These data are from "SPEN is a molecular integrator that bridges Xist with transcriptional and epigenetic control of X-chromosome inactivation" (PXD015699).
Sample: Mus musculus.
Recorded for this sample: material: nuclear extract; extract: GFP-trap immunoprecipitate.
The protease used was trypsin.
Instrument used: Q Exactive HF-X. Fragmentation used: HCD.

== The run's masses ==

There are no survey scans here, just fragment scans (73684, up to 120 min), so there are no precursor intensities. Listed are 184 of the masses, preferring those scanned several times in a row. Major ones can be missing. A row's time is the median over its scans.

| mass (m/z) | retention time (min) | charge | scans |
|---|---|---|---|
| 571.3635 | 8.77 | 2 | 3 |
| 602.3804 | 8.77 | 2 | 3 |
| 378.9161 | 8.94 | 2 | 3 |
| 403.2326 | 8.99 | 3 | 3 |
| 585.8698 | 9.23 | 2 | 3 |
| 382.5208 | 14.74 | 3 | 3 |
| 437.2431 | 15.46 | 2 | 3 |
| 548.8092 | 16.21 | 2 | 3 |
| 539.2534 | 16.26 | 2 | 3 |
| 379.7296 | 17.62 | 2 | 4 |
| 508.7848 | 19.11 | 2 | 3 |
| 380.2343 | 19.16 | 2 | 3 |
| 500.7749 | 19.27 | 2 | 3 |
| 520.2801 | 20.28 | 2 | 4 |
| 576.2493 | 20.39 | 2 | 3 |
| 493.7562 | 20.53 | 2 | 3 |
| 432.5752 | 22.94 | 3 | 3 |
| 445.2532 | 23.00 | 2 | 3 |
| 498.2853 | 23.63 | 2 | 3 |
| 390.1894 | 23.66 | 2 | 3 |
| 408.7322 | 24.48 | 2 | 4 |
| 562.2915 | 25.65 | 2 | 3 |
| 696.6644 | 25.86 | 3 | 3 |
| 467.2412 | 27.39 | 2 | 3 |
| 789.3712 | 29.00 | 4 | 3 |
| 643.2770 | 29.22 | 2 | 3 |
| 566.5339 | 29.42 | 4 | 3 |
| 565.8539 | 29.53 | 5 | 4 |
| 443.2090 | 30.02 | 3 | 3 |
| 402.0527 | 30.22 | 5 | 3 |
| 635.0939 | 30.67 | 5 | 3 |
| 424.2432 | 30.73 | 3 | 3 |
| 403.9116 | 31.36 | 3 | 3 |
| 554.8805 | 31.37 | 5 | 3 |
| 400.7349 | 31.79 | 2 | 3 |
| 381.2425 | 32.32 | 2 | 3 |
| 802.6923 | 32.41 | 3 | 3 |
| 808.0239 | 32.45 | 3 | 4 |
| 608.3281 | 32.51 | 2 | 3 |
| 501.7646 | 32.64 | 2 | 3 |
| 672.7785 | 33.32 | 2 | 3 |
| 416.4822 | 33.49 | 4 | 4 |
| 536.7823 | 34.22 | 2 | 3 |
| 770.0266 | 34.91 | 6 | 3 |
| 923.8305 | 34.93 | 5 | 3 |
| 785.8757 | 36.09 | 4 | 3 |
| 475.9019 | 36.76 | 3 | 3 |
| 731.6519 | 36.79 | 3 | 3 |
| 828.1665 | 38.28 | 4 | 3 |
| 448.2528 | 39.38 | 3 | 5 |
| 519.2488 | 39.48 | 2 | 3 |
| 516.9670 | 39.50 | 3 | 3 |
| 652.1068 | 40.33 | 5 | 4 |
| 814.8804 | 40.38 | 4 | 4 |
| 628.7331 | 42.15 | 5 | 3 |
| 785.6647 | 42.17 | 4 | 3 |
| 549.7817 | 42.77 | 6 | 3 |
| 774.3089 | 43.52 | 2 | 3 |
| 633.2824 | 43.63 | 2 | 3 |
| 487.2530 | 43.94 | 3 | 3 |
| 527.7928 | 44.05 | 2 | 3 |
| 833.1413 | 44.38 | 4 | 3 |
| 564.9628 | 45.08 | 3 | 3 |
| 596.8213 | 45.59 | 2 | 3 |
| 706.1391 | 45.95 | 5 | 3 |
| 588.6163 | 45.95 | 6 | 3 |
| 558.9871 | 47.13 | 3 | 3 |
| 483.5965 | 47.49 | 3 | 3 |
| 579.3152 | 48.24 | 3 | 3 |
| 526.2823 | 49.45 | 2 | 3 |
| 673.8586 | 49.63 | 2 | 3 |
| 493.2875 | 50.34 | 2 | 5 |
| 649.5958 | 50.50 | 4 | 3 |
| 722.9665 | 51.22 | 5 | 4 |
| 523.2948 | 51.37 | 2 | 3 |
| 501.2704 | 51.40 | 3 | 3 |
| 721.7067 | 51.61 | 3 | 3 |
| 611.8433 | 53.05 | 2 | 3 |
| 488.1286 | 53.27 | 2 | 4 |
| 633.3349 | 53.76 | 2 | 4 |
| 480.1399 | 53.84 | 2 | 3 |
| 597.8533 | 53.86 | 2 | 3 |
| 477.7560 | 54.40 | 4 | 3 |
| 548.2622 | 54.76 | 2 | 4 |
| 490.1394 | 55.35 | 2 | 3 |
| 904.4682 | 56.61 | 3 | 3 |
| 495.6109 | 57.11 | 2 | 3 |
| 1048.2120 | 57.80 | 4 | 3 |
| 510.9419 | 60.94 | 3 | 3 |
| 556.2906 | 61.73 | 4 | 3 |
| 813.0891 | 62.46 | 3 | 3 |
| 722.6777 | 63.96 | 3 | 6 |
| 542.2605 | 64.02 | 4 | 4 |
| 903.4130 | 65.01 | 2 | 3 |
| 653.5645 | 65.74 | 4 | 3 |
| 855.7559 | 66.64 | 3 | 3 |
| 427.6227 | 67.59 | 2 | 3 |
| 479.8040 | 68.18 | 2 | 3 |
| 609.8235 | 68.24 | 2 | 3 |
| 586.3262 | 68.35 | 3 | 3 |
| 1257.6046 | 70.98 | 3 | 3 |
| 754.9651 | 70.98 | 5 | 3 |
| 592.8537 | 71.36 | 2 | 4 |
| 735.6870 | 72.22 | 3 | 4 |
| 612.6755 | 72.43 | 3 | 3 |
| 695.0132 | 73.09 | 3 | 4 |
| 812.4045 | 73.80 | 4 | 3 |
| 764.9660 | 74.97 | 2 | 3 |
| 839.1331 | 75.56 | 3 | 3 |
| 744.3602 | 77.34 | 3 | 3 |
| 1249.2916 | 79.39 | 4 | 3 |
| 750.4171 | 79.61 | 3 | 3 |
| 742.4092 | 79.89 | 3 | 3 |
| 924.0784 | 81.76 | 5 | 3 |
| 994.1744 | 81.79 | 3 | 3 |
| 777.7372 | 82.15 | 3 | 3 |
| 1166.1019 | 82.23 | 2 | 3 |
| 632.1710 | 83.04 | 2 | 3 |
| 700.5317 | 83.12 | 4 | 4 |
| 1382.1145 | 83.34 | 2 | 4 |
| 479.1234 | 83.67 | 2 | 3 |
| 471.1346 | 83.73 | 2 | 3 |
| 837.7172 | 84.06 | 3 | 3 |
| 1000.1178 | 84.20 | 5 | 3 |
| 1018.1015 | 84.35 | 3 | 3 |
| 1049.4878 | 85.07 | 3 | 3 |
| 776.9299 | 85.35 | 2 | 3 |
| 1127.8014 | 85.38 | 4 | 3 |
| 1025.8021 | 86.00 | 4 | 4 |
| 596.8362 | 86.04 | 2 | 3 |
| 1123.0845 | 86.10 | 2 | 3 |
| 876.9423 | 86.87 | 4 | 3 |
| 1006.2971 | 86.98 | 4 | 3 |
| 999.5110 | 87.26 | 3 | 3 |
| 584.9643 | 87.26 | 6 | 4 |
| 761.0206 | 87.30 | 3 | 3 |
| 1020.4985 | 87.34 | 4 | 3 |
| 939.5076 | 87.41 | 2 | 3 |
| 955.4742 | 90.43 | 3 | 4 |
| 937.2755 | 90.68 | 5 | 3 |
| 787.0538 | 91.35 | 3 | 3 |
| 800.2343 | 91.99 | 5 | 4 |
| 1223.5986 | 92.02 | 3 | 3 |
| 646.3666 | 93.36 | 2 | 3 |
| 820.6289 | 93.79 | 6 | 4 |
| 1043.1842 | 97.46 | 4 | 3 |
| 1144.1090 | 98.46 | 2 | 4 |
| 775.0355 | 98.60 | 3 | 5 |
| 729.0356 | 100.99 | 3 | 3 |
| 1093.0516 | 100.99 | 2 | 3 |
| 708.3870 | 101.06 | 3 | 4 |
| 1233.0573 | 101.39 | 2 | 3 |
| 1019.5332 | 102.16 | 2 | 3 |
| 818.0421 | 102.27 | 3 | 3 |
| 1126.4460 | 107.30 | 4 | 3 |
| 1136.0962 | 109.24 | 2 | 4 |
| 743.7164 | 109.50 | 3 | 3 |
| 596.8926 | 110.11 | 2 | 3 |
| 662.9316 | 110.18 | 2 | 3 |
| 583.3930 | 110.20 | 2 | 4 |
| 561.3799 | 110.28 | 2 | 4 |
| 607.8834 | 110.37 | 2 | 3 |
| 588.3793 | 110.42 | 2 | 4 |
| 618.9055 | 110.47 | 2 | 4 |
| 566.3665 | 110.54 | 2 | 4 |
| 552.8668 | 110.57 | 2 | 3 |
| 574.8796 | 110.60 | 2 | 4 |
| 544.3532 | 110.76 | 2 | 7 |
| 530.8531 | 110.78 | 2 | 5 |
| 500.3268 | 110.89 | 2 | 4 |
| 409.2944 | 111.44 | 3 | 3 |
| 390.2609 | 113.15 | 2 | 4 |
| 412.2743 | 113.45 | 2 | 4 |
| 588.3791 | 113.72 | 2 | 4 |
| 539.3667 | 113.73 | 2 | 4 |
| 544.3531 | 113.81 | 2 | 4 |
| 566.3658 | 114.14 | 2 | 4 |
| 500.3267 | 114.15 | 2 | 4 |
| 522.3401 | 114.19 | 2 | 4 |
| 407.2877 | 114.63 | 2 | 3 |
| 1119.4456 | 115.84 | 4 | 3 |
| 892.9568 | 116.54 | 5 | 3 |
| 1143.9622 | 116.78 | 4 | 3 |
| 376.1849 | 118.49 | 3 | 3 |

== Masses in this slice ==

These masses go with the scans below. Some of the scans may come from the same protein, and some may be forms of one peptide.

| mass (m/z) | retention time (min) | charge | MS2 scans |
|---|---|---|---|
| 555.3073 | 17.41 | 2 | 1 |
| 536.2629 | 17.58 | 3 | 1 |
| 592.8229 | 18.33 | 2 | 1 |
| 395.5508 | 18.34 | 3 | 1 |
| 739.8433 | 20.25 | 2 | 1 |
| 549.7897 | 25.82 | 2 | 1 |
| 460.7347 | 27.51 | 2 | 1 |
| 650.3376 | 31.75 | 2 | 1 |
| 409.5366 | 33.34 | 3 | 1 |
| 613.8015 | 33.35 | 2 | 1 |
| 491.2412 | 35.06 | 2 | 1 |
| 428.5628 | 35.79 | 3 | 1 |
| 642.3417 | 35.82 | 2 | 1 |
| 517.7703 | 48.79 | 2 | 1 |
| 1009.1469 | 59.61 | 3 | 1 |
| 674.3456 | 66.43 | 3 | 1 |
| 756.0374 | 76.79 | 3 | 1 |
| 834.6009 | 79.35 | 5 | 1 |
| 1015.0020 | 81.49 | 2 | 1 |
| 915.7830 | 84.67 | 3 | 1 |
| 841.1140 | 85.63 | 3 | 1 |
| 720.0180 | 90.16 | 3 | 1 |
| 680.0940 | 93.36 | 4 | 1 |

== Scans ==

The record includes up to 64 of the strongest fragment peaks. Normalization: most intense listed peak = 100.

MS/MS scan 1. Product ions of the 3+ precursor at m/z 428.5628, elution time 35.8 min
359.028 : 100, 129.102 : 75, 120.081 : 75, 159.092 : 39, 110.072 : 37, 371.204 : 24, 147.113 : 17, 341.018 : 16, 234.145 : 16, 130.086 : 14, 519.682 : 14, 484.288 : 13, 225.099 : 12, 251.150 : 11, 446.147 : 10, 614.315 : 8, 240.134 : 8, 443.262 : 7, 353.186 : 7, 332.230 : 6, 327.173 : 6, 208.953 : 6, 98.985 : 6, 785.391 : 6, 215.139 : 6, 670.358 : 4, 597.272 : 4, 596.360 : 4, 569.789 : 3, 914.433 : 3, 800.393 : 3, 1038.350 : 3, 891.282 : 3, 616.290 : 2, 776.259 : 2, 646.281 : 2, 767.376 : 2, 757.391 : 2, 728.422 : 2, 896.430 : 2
Peptide call: KQLEDWLHSK
Probability: 0.99
From: DNA repair protein RAD50 (Rad50, P70388)
Fragment matches:
- y1-H2O, 129.102
- b2-H2O++, 120.081
- imm(W), 159.092
- imm(H), 110.072
- y3, 371.204
- y1, 147.113
- y2, 234.145
- y1-NH3, 130.086
- y4, 484.288
- int HS, 225.099
- int LH, 251.150
- b5, 614.315
- b2-NH3, 240.134
- y5-NH3++, 327.173
- y6, 785.391
- y7, 914.433
- b6, 800.393
- y6-H2O, 767.376
- y7-H2O, 896.430

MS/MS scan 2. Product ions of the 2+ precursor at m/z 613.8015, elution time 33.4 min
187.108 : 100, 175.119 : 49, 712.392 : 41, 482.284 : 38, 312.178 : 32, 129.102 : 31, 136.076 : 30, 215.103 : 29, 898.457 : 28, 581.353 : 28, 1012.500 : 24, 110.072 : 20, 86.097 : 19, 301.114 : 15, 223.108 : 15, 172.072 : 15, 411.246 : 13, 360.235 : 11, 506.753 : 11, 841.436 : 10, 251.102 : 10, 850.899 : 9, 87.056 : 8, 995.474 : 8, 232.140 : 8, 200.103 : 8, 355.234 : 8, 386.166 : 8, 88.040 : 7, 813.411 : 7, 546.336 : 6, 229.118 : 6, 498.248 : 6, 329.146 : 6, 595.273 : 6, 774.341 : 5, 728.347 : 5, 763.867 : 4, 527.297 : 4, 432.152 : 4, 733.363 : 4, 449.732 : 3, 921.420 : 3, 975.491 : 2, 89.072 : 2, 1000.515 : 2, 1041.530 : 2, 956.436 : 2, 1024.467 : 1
Peptide call: DVNGEMVAVHR
Probability: 0.99
From: DNA repair protein RAD50 (Rad50, P70388)
Fragment matches:
- a2, 187.108
- y1, 175.119
- y6, 712.392
- y4, 482.284
- y2, 312.178
- b2, 215.103
- y8, 898.457
- y5, 581.353
- y9, 1012.500
- imm(H), 110.072
- int NGE, 301.114
- int NG, 172.072
- y3, 411.246
- y9++, 506.753
- y7, 841.436
- imm(N), 87.056
- y9-NH3, 995.474
- b4, 386.166
- a1, 88.040
- b3, 329.146
- int NGEM, 432.152
- y8++, 449.732

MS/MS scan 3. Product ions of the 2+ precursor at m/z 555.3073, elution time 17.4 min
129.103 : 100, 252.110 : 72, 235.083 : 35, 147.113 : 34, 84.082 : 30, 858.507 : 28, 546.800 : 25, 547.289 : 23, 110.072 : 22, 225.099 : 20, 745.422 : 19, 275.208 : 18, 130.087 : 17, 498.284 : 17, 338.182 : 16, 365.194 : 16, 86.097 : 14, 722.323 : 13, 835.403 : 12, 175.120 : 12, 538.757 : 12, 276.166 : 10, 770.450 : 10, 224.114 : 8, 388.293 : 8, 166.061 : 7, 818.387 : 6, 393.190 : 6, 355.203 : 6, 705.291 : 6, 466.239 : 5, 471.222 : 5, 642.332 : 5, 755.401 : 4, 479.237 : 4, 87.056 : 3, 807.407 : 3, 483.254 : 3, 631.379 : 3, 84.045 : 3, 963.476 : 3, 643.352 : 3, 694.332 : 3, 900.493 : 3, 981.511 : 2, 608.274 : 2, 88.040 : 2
Peptide call: NHINNELKK
Probability: 0.99
From: DNA repair protein RAD50 (Rad50, P70388)
Fragment matches:
- y1-H2O, 129.103
- b2, 252.110
- b2-NH3, 235.083
- y1, 147.113
- imm(K-NH3), 84.082
- y7, 858.507
- precursor-NH3++, 546.800
- imm(H), 110.072
- y6, 745.422
- y2, 275.208
- y1-NH3, 130.087
- y8++, 498.284
- b3, 365.194
- imm(L/I), 86.097
- b6, 722.323
- b7, 835.403
- a2, 224.114
- y3, 388.293
- b7-NH3, 818.387
- b6-NH3, 705.291
- int INNE, 471.222
- b4, 479.237
- a1, 87.056
- a7, 807.407
- y5, 631.379
- imm(E-H2O), 84.045
- a6, 694.332

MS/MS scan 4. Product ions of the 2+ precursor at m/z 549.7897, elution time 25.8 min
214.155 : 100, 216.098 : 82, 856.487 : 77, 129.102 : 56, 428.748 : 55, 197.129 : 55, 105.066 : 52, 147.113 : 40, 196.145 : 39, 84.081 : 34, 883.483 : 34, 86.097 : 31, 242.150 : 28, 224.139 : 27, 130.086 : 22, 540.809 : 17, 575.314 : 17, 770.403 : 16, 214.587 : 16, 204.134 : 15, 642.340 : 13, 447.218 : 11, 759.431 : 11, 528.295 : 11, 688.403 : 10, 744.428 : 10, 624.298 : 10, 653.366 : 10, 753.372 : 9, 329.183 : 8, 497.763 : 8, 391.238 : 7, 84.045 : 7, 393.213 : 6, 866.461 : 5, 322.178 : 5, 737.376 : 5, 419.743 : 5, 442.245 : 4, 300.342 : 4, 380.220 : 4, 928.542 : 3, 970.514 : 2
Peptide call: SQLQNHMLK
Probability: 0.99
From: Zinc finger protein 710 (Znf710, Q3U288)
Fragment matches:
- b2, 216.098
- y1-H2O, 129.102
- y1, 147.113
- imm(K-NH3), 84.081
- y7, 883.483
- imm(L/I), 86.097
- y1-NH3, 130.086
- y6, 770.403
- y5, 642.340
- y4, 528.295
- y6-NH3, 753.372
- b3, 329.183
- y8-NH3++, 497.763
- y3, 391.238
- imm(Q-NH3), 84.045
- y7-NH3, 866.461
- y7++, 442.245

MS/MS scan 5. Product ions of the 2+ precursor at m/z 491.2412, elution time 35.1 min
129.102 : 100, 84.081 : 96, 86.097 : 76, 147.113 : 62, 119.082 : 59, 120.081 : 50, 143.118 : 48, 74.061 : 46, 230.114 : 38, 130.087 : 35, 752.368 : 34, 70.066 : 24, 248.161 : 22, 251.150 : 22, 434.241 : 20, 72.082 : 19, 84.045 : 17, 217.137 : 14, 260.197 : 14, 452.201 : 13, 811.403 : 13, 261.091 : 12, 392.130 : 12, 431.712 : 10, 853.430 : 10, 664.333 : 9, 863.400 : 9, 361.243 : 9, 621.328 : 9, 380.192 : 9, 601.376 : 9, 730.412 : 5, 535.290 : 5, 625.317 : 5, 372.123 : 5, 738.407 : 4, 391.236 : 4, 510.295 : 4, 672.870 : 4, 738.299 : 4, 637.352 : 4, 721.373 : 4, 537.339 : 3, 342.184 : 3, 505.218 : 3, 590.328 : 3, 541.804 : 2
Peptide call: TQMEMLTK
Probability: 0.99
From: DNA repair protein RAD50 (Rad50, P70388)
Fragment matches:
- y1-H2O, 129.102
- imm(K-NH3), 84.081
- imm(L/I), 86.097
- y1, 147.113
- a1, 74.061
- b2, 230.114
- y1-NH3, 130.087
- y6, 752.368
- y2, 248.161
- imm(E-H2O), 84.045
- int MEM, 392.130
- y7-H2O++, 431.712
- y7-NH3, 863.400
- y3, 361.243
- y5, 621.328
- int MEML, 505.218

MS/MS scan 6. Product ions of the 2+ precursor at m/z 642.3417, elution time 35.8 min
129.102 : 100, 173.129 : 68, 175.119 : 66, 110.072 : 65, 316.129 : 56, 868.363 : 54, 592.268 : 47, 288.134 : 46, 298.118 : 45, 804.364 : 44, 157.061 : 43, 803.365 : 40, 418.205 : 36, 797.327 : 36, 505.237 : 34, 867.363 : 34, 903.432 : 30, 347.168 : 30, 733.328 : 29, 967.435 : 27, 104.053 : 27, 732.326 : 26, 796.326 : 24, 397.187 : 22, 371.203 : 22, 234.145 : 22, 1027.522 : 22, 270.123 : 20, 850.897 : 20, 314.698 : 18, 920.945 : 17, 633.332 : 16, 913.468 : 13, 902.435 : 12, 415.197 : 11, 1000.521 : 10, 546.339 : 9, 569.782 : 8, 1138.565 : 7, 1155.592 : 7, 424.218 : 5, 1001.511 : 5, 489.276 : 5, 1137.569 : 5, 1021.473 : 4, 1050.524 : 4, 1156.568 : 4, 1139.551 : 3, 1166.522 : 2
Peptide call: KQLEDWLHSK
Probability: 0.90
From: DNA repair protein RAD50 (Rad50, P70388)
Fragment matches:
- y1-H2O, 129.102
- imm(H), 110.072
- y3, 371.203
- y2, 234.145
- y8, 1027.522
- precursor-H2O++, 633.332
- b7, 913.468
- y9-NH3++, 569.782
- y9-NH3, 1138.565
- y9, 1155.592
- b9, 1137.569
- b8, 1050.524

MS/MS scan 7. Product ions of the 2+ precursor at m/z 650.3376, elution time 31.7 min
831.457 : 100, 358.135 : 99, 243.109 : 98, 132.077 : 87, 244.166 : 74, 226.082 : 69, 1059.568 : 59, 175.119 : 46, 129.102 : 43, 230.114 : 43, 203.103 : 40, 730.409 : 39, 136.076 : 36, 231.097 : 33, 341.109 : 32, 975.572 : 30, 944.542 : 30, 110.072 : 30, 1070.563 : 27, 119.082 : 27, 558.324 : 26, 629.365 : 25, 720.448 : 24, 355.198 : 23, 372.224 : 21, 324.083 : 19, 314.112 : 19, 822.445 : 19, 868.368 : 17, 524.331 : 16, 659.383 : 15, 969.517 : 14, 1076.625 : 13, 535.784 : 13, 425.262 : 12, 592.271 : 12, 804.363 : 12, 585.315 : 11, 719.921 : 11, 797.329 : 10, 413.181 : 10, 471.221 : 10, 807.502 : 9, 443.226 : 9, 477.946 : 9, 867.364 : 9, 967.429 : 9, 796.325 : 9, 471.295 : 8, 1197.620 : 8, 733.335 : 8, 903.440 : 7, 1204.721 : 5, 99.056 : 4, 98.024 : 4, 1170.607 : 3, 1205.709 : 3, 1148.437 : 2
Peptide call: TQTFYKELNR
Probability: 0.90
From: Integrator complex subunit 14 (Ints14, Q8R3P6)
Fragment matches:
- y1, 175.119
- b2, 230.114
- imm(Y), 136.076
- y8, 1070.563
- y6, 822.445
- y5, 659.383
- y7, 969.517
- y8++, 535.784

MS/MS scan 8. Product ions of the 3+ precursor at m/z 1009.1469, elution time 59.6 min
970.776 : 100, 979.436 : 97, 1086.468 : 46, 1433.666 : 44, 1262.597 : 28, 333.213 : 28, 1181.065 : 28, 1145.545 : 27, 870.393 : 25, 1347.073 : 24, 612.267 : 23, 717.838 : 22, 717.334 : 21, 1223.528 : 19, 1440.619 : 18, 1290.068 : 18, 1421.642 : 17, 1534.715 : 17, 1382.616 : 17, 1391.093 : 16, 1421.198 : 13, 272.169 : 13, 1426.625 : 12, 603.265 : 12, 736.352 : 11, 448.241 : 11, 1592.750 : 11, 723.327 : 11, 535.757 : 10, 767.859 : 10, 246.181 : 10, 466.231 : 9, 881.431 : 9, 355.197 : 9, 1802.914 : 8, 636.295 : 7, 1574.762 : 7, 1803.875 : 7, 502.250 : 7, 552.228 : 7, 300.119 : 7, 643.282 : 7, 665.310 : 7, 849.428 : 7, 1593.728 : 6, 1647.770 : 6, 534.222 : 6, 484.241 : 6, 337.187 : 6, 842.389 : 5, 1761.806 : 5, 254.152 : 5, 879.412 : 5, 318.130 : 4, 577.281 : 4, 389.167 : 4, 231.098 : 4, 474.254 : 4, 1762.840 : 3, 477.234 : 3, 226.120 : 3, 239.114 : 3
Peptide call: LASTEYAIYDHNITPLHTDFSGSSTER
Probability: 0.99
From: Integrator complex subunit 14 (Ints14, Q8R3P6)
Fragment matches:
- y10, 1086.468
- y13, 1433.666
- y22++, 1262.597
- y21++, 1181.065
- y20++, 1145.545
- y8, 870.393
- y11++, 612.267
- y13++ iso1, 717.838
- y13++, 717.334
- y11, 1223.528
- y14, 1534.715
- y11-H2O++, 603.265
- b7, 736.352
- b14, 1592.750
- y7, 723.327
- y14++, 767.859
- y16++, 881.431
- b4-H2O, 355.197
- b16, 1802.914
- y6, 636.295
- b14-H2O, 1574.762
- b5, 502.250
- int STE-H2O, 300.119
- b6, 665.310
- b8, 849.428
- b5-H2O, 484.241
- b3-H2O, 254.152
- int STE, 318.130
- int ASTE, 389.167
- int TE, 231.098
- a5, 474.254
- int EYAI, 477.234
- int HT, 239.114

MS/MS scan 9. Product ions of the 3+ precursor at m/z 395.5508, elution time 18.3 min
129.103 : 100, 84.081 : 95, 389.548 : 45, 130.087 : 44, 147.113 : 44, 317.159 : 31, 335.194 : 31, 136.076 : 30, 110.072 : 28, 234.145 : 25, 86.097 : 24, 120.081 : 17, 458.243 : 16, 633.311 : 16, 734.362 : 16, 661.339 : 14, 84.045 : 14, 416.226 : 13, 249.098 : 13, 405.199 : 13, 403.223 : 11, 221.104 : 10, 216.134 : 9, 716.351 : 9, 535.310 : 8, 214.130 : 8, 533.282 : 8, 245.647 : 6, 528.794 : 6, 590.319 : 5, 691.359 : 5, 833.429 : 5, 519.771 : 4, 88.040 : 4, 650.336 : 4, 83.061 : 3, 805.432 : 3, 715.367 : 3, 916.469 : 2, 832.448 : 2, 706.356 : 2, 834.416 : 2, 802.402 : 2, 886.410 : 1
Peptide call: QHRLDTVTSK
Probability: 0.99
From: DNA repair protein RAD50 (Rad50, P70388)
Fragment matches:
- y1-H2O, 129.103
- imm(K-NH3), 84.081
- precursor-H2O+++, 389.548
- y1-NH3, 130.087
- y1, 147.113
- b5-NH3++, 317.159
- y3, 335.194
- imm(H), 110.072
- y2, 234.145
- imm(L/I), 86.097
- b5-NH3, 633.311
- b6-NH3, 734.362
- imm(Q-NH3), 84.045
- b2-NH3, 249.098
- b3-NH3, 405.199
- y2-H2O, 216.134
- b4, 535.310
- y9++, 528.794
- b7-NH3, 833.429
- b9++, 519.771
- imm(D), 88.040
- b5, 650.336
- b7-H2O, 832.448

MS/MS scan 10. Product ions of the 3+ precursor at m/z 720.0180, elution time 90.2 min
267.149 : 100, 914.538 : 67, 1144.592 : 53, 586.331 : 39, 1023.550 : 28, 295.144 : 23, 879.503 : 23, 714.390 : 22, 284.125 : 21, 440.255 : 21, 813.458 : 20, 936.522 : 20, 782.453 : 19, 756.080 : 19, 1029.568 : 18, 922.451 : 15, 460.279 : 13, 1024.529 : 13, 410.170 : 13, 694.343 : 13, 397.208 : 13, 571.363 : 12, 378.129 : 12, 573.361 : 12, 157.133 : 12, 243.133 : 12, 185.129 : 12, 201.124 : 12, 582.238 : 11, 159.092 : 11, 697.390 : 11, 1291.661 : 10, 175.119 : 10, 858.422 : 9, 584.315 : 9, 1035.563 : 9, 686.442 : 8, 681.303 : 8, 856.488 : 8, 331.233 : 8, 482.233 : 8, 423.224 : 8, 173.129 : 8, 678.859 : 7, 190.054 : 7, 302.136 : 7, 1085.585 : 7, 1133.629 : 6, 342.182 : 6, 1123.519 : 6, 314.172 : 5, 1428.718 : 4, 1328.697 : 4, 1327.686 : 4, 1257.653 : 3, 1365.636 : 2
Peptide call: ALEEPPEEEVLEVEAAFEK
Probability: 0.90
From: Zinc finger protein 710 (Znf710, Q3U288)
Fragment matches:
- y8, 922.451
- y6, 694.343
- y7++, 397.208
- a2, 157.133
- b2, 185.129
- y15++, 858.422
- y3, 423.224
- b10, 1123.519
- b3, 314.172
- b12, 1365.636
Probably mixed in: FFDDPMLLELAK (2+), giving b2 295.144, y3 331.233, b3 410.170, y4 460.279, y5 573.361, y6 686.442, y8 914.538, y9 1029.568, y10 1144.592, y11 1291.661

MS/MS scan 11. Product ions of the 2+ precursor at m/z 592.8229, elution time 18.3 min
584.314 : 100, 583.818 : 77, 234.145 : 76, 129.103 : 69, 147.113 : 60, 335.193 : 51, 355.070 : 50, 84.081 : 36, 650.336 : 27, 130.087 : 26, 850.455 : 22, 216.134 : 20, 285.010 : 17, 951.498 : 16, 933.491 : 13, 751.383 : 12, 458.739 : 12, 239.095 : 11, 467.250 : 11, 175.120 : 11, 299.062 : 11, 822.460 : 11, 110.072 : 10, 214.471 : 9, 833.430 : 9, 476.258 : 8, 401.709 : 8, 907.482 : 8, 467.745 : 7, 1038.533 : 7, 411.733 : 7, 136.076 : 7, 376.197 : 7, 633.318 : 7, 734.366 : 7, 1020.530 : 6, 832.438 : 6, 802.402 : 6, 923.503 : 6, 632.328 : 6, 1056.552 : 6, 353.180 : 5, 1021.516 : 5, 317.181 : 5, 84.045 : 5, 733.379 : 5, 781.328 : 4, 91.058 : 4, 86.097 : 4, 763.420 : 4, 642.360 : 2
Same neutral mass as scan 9, in a different charge state and at about the same time. Recurring here: that scan's b5, y1, y2 and y3.
Peptide call: QHRLDTVTSK
Probability: 0.98
From: DNA repair protein RAD50 (Rad50, P70388)
Fragment matches:
- precursor-NH3++, 584.314
- precursor-H2O++, 583.818
- y2, 234.145
- y1-H2O, 129.103
- y1, 147.113
- y3, 335.193
- imm(K-NH3), 84.081
- b5, 650.336
- y1-NH3, 130.087
- b7, 850.455
- y2-H2O, 216.134
- b8, 951.498
- b8-H2O, 933.491
- b6, 751.383
- b8-H2O++, 467.250
- a7, 822.460
- imm(H), 110.072
- b7-NH3, 833.430
- b8++, 476.258
- b8-NH3++, 467.745
- b9, 1038.533
- b6++, 376.197
- b6-NH3, 734.366
- b9-H2O, 1020.530
- b7-H2O, 832.438
- a8, 923.503
- b5-H2O, 632.328
- b9-NH3, 1021.516
- y3-H2O, 317.181
- imm(Q-NH3), 84.045
- b6-H2O, 733.379
- imm(L/I), 86.097
- y7, 763.420

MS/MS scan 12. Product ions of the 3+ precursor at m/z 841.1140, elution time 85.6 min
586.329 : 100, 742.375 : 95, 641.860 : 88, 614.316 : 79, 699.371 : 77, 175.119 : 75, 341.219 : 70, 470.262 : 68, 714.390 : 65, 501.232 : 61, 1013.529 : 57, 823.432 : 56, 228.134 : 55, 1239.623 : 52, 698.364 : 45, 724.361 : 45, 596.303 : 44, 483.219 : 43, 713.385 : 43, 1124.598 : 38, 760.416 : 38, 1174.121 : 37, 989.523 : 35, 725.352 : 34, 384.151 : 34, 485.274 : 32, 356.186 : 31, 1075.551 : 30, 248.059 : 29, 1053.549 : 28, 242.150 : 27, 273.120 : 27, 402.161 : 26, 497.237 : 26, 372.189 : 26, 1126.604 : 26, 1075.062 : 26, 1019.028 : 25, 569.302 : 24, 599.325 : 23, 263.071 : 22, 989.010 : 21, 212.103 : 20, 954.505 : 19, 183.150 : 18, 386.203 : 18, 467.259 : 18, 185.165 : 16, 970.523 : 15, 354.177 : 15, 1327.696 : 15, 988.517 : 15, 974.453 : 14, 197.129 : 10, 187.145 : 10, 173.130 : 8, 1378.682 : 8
Peptide call: [Acetyl]-AEIIQERIEDRIPELEQLER
Probability: 0.90
From: U3 small nucleolar RNA-associated protein 6 homolog (Utp6, Q8VCY6)
Fragment matches:
- y10++, 641.860
- y11++, 699.371
- y1, 175.119
- y8, 1013.529
- b10, 1239.623
- b11++, 698.364
- b9, 1124.598
- y18+++, 760.416
- b19++, 1174.121
- b3, 356.186
- y9, 1126.604
- y17-NH3++, 1075.062
- b16++, 989.010
- y15-NH3++, 954.505
- b11-NH3, 1378.682

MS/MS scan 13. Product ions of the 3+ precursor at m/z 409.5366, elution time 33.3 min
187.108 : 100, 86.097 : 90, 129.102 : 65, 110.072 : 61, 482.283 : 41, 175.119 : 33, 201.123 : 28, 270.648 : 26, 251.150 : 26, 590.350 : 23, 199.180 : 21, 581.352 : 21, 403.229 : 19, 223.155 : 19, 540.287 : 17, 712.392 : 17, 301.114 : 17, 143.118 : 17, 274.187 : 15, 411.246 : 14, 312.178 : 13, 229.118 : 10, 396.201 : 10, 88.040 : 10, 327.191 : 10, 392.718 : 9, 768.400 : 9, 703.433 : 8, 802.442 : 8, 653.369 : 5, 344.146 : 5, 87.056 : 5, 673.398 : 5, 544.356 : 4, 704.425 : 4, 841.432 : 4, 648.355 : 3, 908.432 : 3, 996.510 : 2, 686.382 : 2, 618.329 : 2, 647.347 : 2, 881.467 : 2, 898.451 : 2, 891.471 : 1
Same neutral mass as scan 2, at another charge and at about the same time. Shared peaks include scan 2's y1, y2, y3, y4, y5, y6, y7 and y8.
Peptide call: DVNGEMVAVHR
Probability: 0.99
From: DNA repair protein RAD50 (Rad50, P70388)
Fragment matches:
- a2, 187.108
- imm(H), 110.072
- y4, 482.283
- y1, 175.119
- y5, 581.352
- y6, 712.392
- int NGE, 301.114
- y3, 411.246
- y2, 312.178
- a1, 88.040
- imm(N), 87.056
- y7, 841.432
- y8, 898.451
Probably mixed in: HLYTKDIDIHEVR (4+), giving b2 251.150, y2 274.187, y3 403.229, y4 540.287, y5 653.369, y6 768.400, y8 996.510

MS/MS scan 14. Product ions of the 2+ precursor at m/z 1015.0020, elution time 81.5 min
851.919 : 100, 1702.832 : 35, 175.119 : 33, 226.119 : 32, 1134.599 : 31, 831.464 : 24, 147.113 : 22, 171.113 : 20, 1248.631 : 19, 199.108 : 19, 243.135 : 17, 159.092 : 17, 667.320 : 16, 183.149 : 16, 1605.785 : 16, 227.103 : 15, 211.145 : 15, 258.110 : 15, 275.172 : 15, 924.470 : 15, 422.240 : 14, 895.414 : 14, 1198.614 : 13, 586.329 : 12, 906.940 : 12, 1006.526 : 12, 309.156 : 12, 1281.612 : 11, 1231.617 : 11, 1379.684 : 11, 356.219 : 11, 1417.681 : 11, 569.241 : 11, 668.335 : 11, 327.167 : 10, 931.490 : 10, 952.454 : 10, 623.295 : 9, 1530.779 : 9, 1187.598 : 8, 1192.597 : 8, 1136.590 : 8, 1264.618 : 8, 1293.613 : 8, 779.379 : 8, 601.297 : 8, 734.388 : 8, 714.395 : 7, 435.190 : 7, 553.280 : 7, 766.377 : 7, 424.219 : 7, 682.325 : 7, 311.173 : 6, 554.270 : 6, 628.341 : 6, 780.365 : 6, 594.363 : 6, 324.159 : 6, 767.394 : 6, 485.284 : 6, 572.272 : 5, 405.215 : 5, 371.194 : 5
Peptide call: TPQPPEMNPLSAVNMFQK
Probability: 0.99
From: a variant or close relative of GAS2-like protein 3 (Gas2l3, Q3UWW6)
Fragment matches:
- y15++, 851.919
- y15, 1702.832
- int PQ, 226.119
- y10, 1134.599
- y1, 147.113
- a2, 171.113
- y11, 1248.631
- b2, 199.108
- y5, 667.320
- int PL-CO, 183.149
- y14, 1605.785
- int PE, 227.103
- int PL, 211.145
- y2, 275.172
- y8, 924.470
- y3, 422.240
- y16-H2O++, 906.940
- b3-H2O, 309.156
- y11-NH3, 1231.617
- y12, 1379.684
- int PPEMN, 569.241
- b3, 327.167
- y4, 553.280
- b4, 424.219
- int PEMNPL, 682.325
- y3-NH3, 405.215

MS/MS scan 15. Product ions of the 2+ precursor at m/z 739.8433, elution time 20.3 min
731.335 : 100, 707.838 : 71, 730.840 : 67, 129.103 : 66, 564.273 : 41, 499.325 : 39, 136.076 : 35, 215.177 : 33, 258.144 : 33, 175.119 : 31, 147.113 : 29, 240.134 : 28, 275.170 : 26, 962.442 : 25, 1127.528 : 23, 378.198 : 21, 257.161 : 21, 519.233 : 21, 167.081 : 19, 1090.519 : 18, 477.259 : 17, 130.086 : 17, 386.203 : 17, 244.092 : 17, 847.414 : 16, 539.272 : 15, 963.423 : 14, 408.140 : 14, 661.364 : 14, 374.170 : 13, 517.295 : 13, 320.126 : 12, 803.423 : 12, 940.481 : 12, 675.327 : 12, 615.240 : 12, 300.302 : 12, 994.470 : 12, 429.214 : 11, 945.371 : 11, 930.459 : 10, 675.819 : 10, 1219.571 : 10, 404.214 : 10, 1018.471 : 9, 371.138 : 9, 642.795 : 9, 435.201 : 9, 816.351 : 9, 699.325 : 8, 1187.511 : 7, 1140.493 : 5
Peptide call: QMEKDNSELEQK
Probability: 0.99
From: DNA repair protein RAD50 (Rad50, P70388)
Fragment matches:
- precursor-NH3++, 731.335
- precursor-H2O++, 730.840
- y1-H2O, 129.103
- y2-NH3, 258.144
- y1, 147.113
- y2, 275.170
- y8, 962.442
- y2-H2O, 257.161
- y9, 1090.519
- y1-NH3, 130.086
- y3-H2O, 386.203
- y7, 847.414
- y4, 517.295
- b5-NH3, 615.240
- b8-NH3, 945.371
- y11++, 675.819
- y10, 1219.571
- y3, 404.214
- b3-H2O, 371.138
- b10-NH3, 1187.511

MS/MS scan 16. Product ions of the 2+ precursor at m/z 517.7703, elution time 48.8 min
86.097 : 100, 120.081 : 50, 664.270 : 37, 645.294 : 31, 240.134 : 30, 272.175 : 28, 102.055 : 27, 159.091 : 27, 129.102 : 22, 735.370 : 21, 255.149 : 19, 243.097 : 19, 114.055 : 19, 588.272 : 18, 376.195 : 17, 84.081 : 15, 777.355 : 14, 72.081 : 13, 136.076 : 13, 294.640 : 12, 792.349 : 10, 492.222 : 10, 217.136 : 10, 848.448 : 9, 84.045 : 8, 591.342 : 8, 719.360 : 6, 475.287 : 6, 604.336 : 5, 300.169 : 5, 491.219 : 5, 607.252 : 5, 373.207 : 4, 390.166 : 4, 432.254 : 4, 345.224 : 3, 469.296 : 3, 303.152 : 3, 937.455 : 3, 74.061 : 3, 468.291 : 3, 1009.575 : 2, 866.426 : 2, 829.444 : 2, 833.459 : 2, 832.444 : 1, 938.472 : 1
Peptide call: WLMETQVK
Probability: 0.98
From: Protein PIMREG (Pimreg, Q8BFY7)
Fragment matches:
- imm(L/I), 86.097
- a2, 272.175
- imm(E), 102.055
- imm(W), 159.091
- y1-H2O, 129.102
- y6, 735.370
- imm(K-NH3), 84.081
- imm(V), 72.081
- y7, 848.448
- imm(E-H2O), 84.045
- y4, 475.287
- y5, 604.336
- b2, 300.169
- imm(T), 74.061

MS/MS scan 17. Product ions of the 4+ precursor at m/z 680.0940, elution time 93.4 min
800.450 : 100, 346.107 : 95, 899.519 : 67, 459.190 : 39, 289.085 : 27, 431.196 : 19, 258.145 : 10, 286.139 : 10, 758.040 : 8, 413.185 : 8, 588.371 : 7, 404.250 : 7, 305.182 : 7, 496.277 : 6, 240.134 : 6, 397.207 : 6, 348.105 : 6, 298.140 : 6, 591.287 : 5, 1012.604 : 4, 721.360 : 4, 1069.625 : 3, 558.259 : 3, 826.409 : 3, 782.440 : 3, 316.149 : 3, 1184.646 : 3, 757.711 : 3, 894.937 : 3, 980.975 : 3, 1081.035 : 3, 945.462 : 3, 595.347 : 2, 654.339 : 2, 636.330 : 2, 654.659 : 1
Peptide call: DSLIQSLATHLELDGFERGPFSER
Probability: 0.90
From: DNA repair protein RAD50 (Rad50, P70388)
Fragment matches:
- b3-H2O, 298.140
- y10++, 591.287
- y14++, 826.409
- b3, 316.149
- y15++, 894.937
- y17++, 980.975
- y19++, 1081.035
- y16++, 945.462

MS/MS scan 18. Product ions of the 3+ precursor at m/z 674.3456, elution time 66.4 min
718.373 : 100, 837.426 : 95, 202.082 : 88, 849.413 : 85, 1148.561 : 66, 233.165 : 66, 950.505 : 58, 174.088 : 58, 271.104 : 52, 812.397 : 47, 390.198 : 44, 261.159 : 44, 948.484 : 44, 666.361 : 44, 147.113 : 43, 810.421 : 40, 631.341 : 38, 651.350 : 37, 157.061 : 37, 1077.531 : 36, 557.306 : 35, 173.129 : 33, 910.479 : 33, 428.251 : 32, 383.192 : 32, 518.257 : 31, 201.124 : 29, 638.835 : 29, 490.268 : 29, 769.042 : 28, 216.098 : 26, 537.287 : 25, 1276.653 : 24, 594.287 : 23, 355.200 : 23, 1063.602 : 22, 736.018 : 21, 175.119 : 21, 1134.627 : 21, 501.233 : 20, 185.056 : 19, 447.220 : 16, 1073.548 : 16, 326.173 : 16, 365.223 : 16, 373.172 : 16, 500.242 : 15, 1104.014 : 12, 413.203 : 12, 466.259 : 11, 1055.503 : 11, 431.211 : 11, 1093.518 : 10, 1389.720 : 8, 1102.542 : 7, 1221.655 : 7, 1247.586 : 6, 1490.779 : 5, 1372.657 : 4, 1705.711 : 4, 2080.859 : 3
Peptide call: NSSIETLKAEVMSLQNEK
Probability: 0.99
From: DNA repair protein RAD50 (Rad50, P70388)
Fragment matches:
- y6, 718.373
- b2, 202.082
- y7, 849.413
- y10, 1148.561
- a2, 174.088
- b3-H2O, 271.104
- y3, 390.198
- y8, 948.484
- y1, 147.113
- y14++, 810.421
- y5, 631.341
- y9, 1077.531
- int SI-CO, 173.129
- y16++, 910.479
- int KAEV, 428.251
- y4, 518.257
- int SI, 201.124
- y11++, 638.835
- y11, 1276.653
- y4-NH3, 501.233
- b2-NH3, 185.056
- b10, 1073.548
- y3-NH3, 373.172
- y4-H2O, 500.242
- int SIET, 431.211
- y13, 1490.779

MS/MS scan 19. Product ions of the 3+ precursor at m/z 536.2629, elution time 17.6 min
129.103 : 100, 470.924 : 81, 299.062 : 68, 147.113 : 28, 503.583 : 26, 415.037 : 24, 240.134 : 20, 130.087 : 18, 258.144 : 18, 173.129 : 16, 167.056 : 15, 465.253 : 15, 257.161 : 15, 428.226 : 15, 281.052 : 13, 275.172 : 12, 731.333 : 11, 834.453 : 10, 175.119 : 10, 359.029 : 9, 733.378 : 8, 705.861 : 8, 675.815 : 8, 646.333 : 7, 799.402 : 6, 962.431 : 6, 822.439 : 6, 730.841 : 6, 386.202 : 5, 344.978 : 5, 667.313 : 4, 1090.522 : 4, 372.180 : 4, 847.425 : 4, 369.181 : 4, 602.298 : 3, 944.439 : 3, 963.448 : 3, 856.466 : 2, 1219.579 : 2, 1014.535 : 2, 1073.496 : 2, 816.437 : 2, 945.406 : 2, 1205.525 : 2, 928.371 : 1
Relative to scan 15, the neutral mass is about 128.09 Da heavier. Recurring here: scan 15's y1, y2, y7, y8, y9, y10 and y11++.
Peptide call: KQMEKDNSELEQK
Probability: 0.99
From: DNA repair protein RAD50 (Rad50, P70388)
Fragment matches:
- y1-H2O, 129.103
- y1, 147.113
- b2-NH3, 240.134
- y1-NH3, 130.087
- y2-NH3, 258.144
- b2, 257.161
- y2, 275.172
- y12-NH3++, 731.333
- y6, 733.378
- y11++, 675.815
- y5, 646.333
- y8, 962.431
- b12++, 730.841
- y3-H2O, 386.202
- y11-NH3++, 667.313
- y9, 1090.522
- b6-NH3++, 372.180
- y7, 847.425
- b10++, 602.298
- y8-H2O, 944.439
- y10, 1219.579
- y9-NH3, 1073.496
- y8-NH3, 945.406

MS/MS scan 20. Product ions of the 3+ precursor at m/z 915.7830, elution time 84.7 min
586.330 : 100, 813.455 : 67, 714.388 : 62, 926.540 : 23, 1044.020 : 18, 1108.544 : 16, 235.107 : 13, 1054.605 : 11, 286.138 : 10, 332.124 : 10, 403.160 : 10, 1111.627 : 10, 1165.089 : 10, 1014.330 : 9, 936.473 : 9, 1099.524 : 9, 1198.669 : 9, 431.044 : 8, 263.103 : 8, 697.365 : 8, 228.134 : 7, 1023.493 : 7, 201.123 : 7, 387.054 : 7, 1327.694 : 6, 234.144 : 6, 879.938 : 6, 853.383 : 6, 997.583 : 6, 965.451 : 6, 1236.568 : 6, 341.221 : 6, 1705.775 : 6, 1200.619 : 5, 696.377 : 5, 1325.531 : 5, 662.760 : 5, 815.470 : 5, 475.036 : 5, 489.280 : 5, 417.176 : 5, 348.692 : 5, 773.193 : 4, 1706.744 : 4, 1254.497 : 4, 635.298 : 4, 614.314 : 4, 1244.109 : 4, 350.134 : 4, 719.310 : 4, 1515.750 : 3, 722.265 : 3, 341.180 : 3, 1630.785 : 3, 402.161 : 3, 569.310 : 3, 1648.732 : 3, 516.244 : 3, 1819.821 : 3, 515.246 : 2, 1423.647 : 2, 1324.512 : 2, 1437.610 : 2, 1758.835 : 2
Peptide call: VEGMVALVQLGPEWHGMLYSQADSK
Probability: 0.90
From: Integrator complex subunit 14 (Ints14, Q8R3P6)
Fragment matches:
- b3, 286.138
- y21++, 1165.089
- y10, 1099.524
- y18++, 1023.493
- a2, 201.123
- y2, 234.144
- y15++, 853.383
- y17-NH3++, 965.451
- y11, 1236.568
- y15, 1705.775
- b4, 417.176
- y6, 635.298
- y14, 1648.732
- b5, 516.244

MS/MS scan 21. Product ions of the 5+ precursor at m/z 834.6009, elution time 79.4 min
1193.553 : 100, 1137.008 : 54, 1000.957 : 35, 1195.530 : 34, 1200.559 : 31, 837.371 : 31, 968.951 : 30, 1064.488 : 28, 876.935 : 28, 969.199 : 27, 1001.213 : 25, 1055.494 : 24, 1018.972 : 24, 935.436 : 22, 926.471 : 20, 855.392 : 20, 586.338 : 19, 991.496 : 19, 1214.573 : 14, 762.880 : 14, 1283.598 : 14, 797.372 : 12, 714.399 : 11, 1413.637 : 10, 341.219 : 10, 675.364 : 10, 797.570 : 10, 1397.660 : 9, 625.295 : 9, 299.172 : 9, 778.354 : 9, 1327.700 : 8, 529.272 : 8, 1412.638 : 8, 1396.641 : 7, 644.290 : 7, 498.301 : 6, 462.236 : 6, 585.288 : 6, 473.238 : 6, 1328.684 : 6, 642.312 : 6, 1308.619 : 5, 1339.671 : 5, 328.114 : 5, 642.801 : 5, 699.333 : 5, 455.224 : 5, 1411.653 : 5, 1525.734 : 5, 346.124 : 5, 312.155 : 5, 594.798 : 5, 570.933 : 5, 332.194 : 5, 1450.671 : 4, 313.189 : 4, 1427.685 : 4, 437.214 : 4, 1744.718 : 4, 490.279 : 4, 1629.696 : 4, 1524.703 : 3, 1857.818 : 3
Peptide call: unidentified

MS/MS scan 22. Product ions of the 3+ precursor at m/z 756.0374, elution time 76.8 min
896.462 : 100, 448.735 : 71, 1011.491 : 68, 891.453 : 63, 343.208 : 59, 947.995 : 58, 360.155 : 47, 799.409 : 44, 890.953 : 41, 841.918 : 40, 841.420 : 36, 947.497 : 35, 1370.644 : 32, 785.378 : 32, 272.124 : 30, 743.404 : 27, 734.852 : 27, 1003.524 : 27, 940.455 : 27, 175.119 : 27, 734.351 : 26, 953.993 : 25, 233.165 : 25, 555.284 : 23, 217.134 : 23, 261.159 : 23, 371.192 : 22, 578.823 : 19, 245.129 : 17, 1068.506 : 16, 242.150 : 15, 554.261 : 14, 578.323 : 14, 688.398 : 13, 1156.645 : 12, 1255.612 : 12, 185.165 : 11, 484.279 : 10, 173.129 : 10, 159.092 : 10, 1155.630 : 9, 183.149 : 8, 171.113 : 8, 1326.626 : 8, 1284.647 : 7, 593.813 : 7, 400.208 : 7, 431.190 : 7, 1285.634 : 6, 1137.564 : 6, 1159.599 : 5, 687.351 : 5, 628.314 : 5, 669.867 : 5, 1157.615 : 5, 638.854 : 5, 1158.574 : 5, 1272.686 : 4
Peptide call: TPRPELDMAPFDPPFPDPAR
Probability: 0.90
From: Zinc finger protein 710 (Znf710, Q3U288)
Fragment matches:
- y8, 896.462
- y8++, 448.735
- b9, 1011.491
- y3, 343.208
- int PFD, 360.155
- y7, 799.409
- b12, 1370.644
- b13++ iso1, 734.852
- b8, 940.455
- y1, 175.119
- b13++, 734.351
- y5, 555.284
- int PFDPP, 554.261
- b11, 1255.612
- a2, 171.113
- y7++, 400.208
- int APFD, 431.190
- b11++, 628.314

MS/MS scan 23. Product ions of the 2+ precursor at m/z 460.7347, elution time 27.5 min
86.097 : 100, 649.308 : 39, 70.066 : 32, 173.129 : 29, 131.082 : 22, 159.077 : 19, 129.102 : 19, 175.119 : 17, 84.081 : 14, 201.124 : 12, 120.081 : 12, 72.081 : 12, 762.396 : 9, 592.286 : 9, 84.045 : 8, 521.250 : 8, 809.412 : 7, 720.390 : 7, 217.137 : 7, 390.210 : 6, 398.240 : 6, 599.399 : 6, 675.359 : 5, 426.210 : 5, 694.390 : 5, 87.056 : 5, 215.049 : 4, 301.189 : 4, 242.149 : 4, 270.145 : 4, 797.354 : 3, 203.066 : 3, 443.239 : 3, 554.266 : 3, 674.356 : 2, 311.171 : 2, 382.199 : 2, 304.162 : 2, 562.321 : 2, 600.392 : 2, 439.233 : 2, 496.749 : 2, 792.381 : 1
Peptide call: SALGAMSQR
Probability: 0.99
From: Protein PIMREG (Pimreg, Q8BFY7)
Fragment matches:
- imm(L/I), 86.097
- y6, 649.308
- a2, 131.082
- b2, 159.077
- y1, 175.119
- y7, 762.396
- y5, 592.286
- imm(Q-NH3), 84.045
- y4, 521.250
- y3, 390.210
- int ALG, 242.149
- b4-H2O, 311.171

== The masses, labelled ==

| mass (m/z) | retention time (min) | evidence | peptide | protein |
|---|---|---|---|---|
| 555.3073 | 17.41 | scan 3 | NHINNELKK | Rad50 |
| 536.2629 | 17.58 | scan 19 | KQMEKDNSELEQK | Rad50 |
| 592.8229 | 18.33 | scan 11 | QHRLDTVTSK | Rad50 |
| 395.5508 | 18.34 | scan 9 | QHRLDTVTSK | Rad50 |
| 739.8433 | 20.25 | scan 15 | QMEKDNSELEQK | Rad50 |
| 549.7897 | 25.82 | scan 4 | SQLQNHMLK | Znf710 |
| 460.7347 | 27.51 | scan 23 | SALGAMSQR | Pimreg |
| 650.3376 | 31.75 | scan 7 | TQTFYKELNR | Ints14 |
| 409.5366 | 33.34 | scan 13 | DVNGEMVAVHR | Rad50 |
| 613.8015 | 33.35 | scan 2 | DVNGEMVAVHR | Rad50 |
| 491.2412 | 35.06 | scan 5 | TQMEMLTK | Rad50 |
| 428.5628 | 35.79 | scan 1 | KQLEDWLHSK | Rad50 |
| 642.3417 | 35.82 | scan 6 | KQLEDWLHSK | Rad50 |
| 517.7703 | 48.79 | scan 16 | WLMETQVK | Pimreg |
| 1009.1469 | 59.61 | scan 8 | LASTEYAIYDHNITPLHTDFSGSSTER | Ints14 |
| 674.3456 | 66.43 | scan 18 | NSSIETLKAEVMSLQNEK | Rad50 |
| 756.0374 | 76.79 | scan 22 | TPRPELDMAPFDPPFPDPAR | Znf710 |
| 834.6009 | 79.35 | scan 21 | unknown | - |
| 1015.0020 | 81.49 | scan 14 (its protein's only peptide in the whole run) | TPQPPEMNPLSAVNMFQK | a variant or close relative of Gas2l3 (rests on one peptide) |
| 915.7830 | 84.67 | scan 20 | VEGMVALVQLGPEWHGMLYSQADSK | Ints14 |
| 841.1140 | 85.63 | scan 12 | [Acetyl]-AEIIQERIEDRIPELEQLER | Utp6 |
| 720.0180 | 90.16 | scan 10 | ALEEPPEEEVLEVEAAFEK | Znf710 |
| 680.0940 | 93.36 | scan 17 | DSLIQSLATHLELDGFERGPFSER | Rad50 |

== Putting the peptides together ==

- Scans 1, 2, 3, 5, 6, 9, 11, 13, 15, 17, 18 and 19: 9 peptides of DNA repair protein RAD50 (Rad50, P70388). These scans cover residues 88-98, 280-292, 368-391, 494-511, 536-543, 574-583, 609-617 and 836-845 of its 1312 residues.
- Scans 4, 10 and 22: 3 peptides of Zinc finger protein 710 (Znf710, Q3U288). These scans cover residues 75-93, 178-197 and 450-458 of its 666 residues.
- Scans 7, 8 and 20: 3 peptides of Integrator complex subunit 14 (Ints14, Q8R3P6). These scans cover residues 319-343, 430-439 and 488-514 of its 515 residues.
- Scans 16 and 23: 2 peptides of Protein PIMREG (Pimreg, Q8BFY7). These scans cover residues 89-97 and 108-115 of its 231 residues.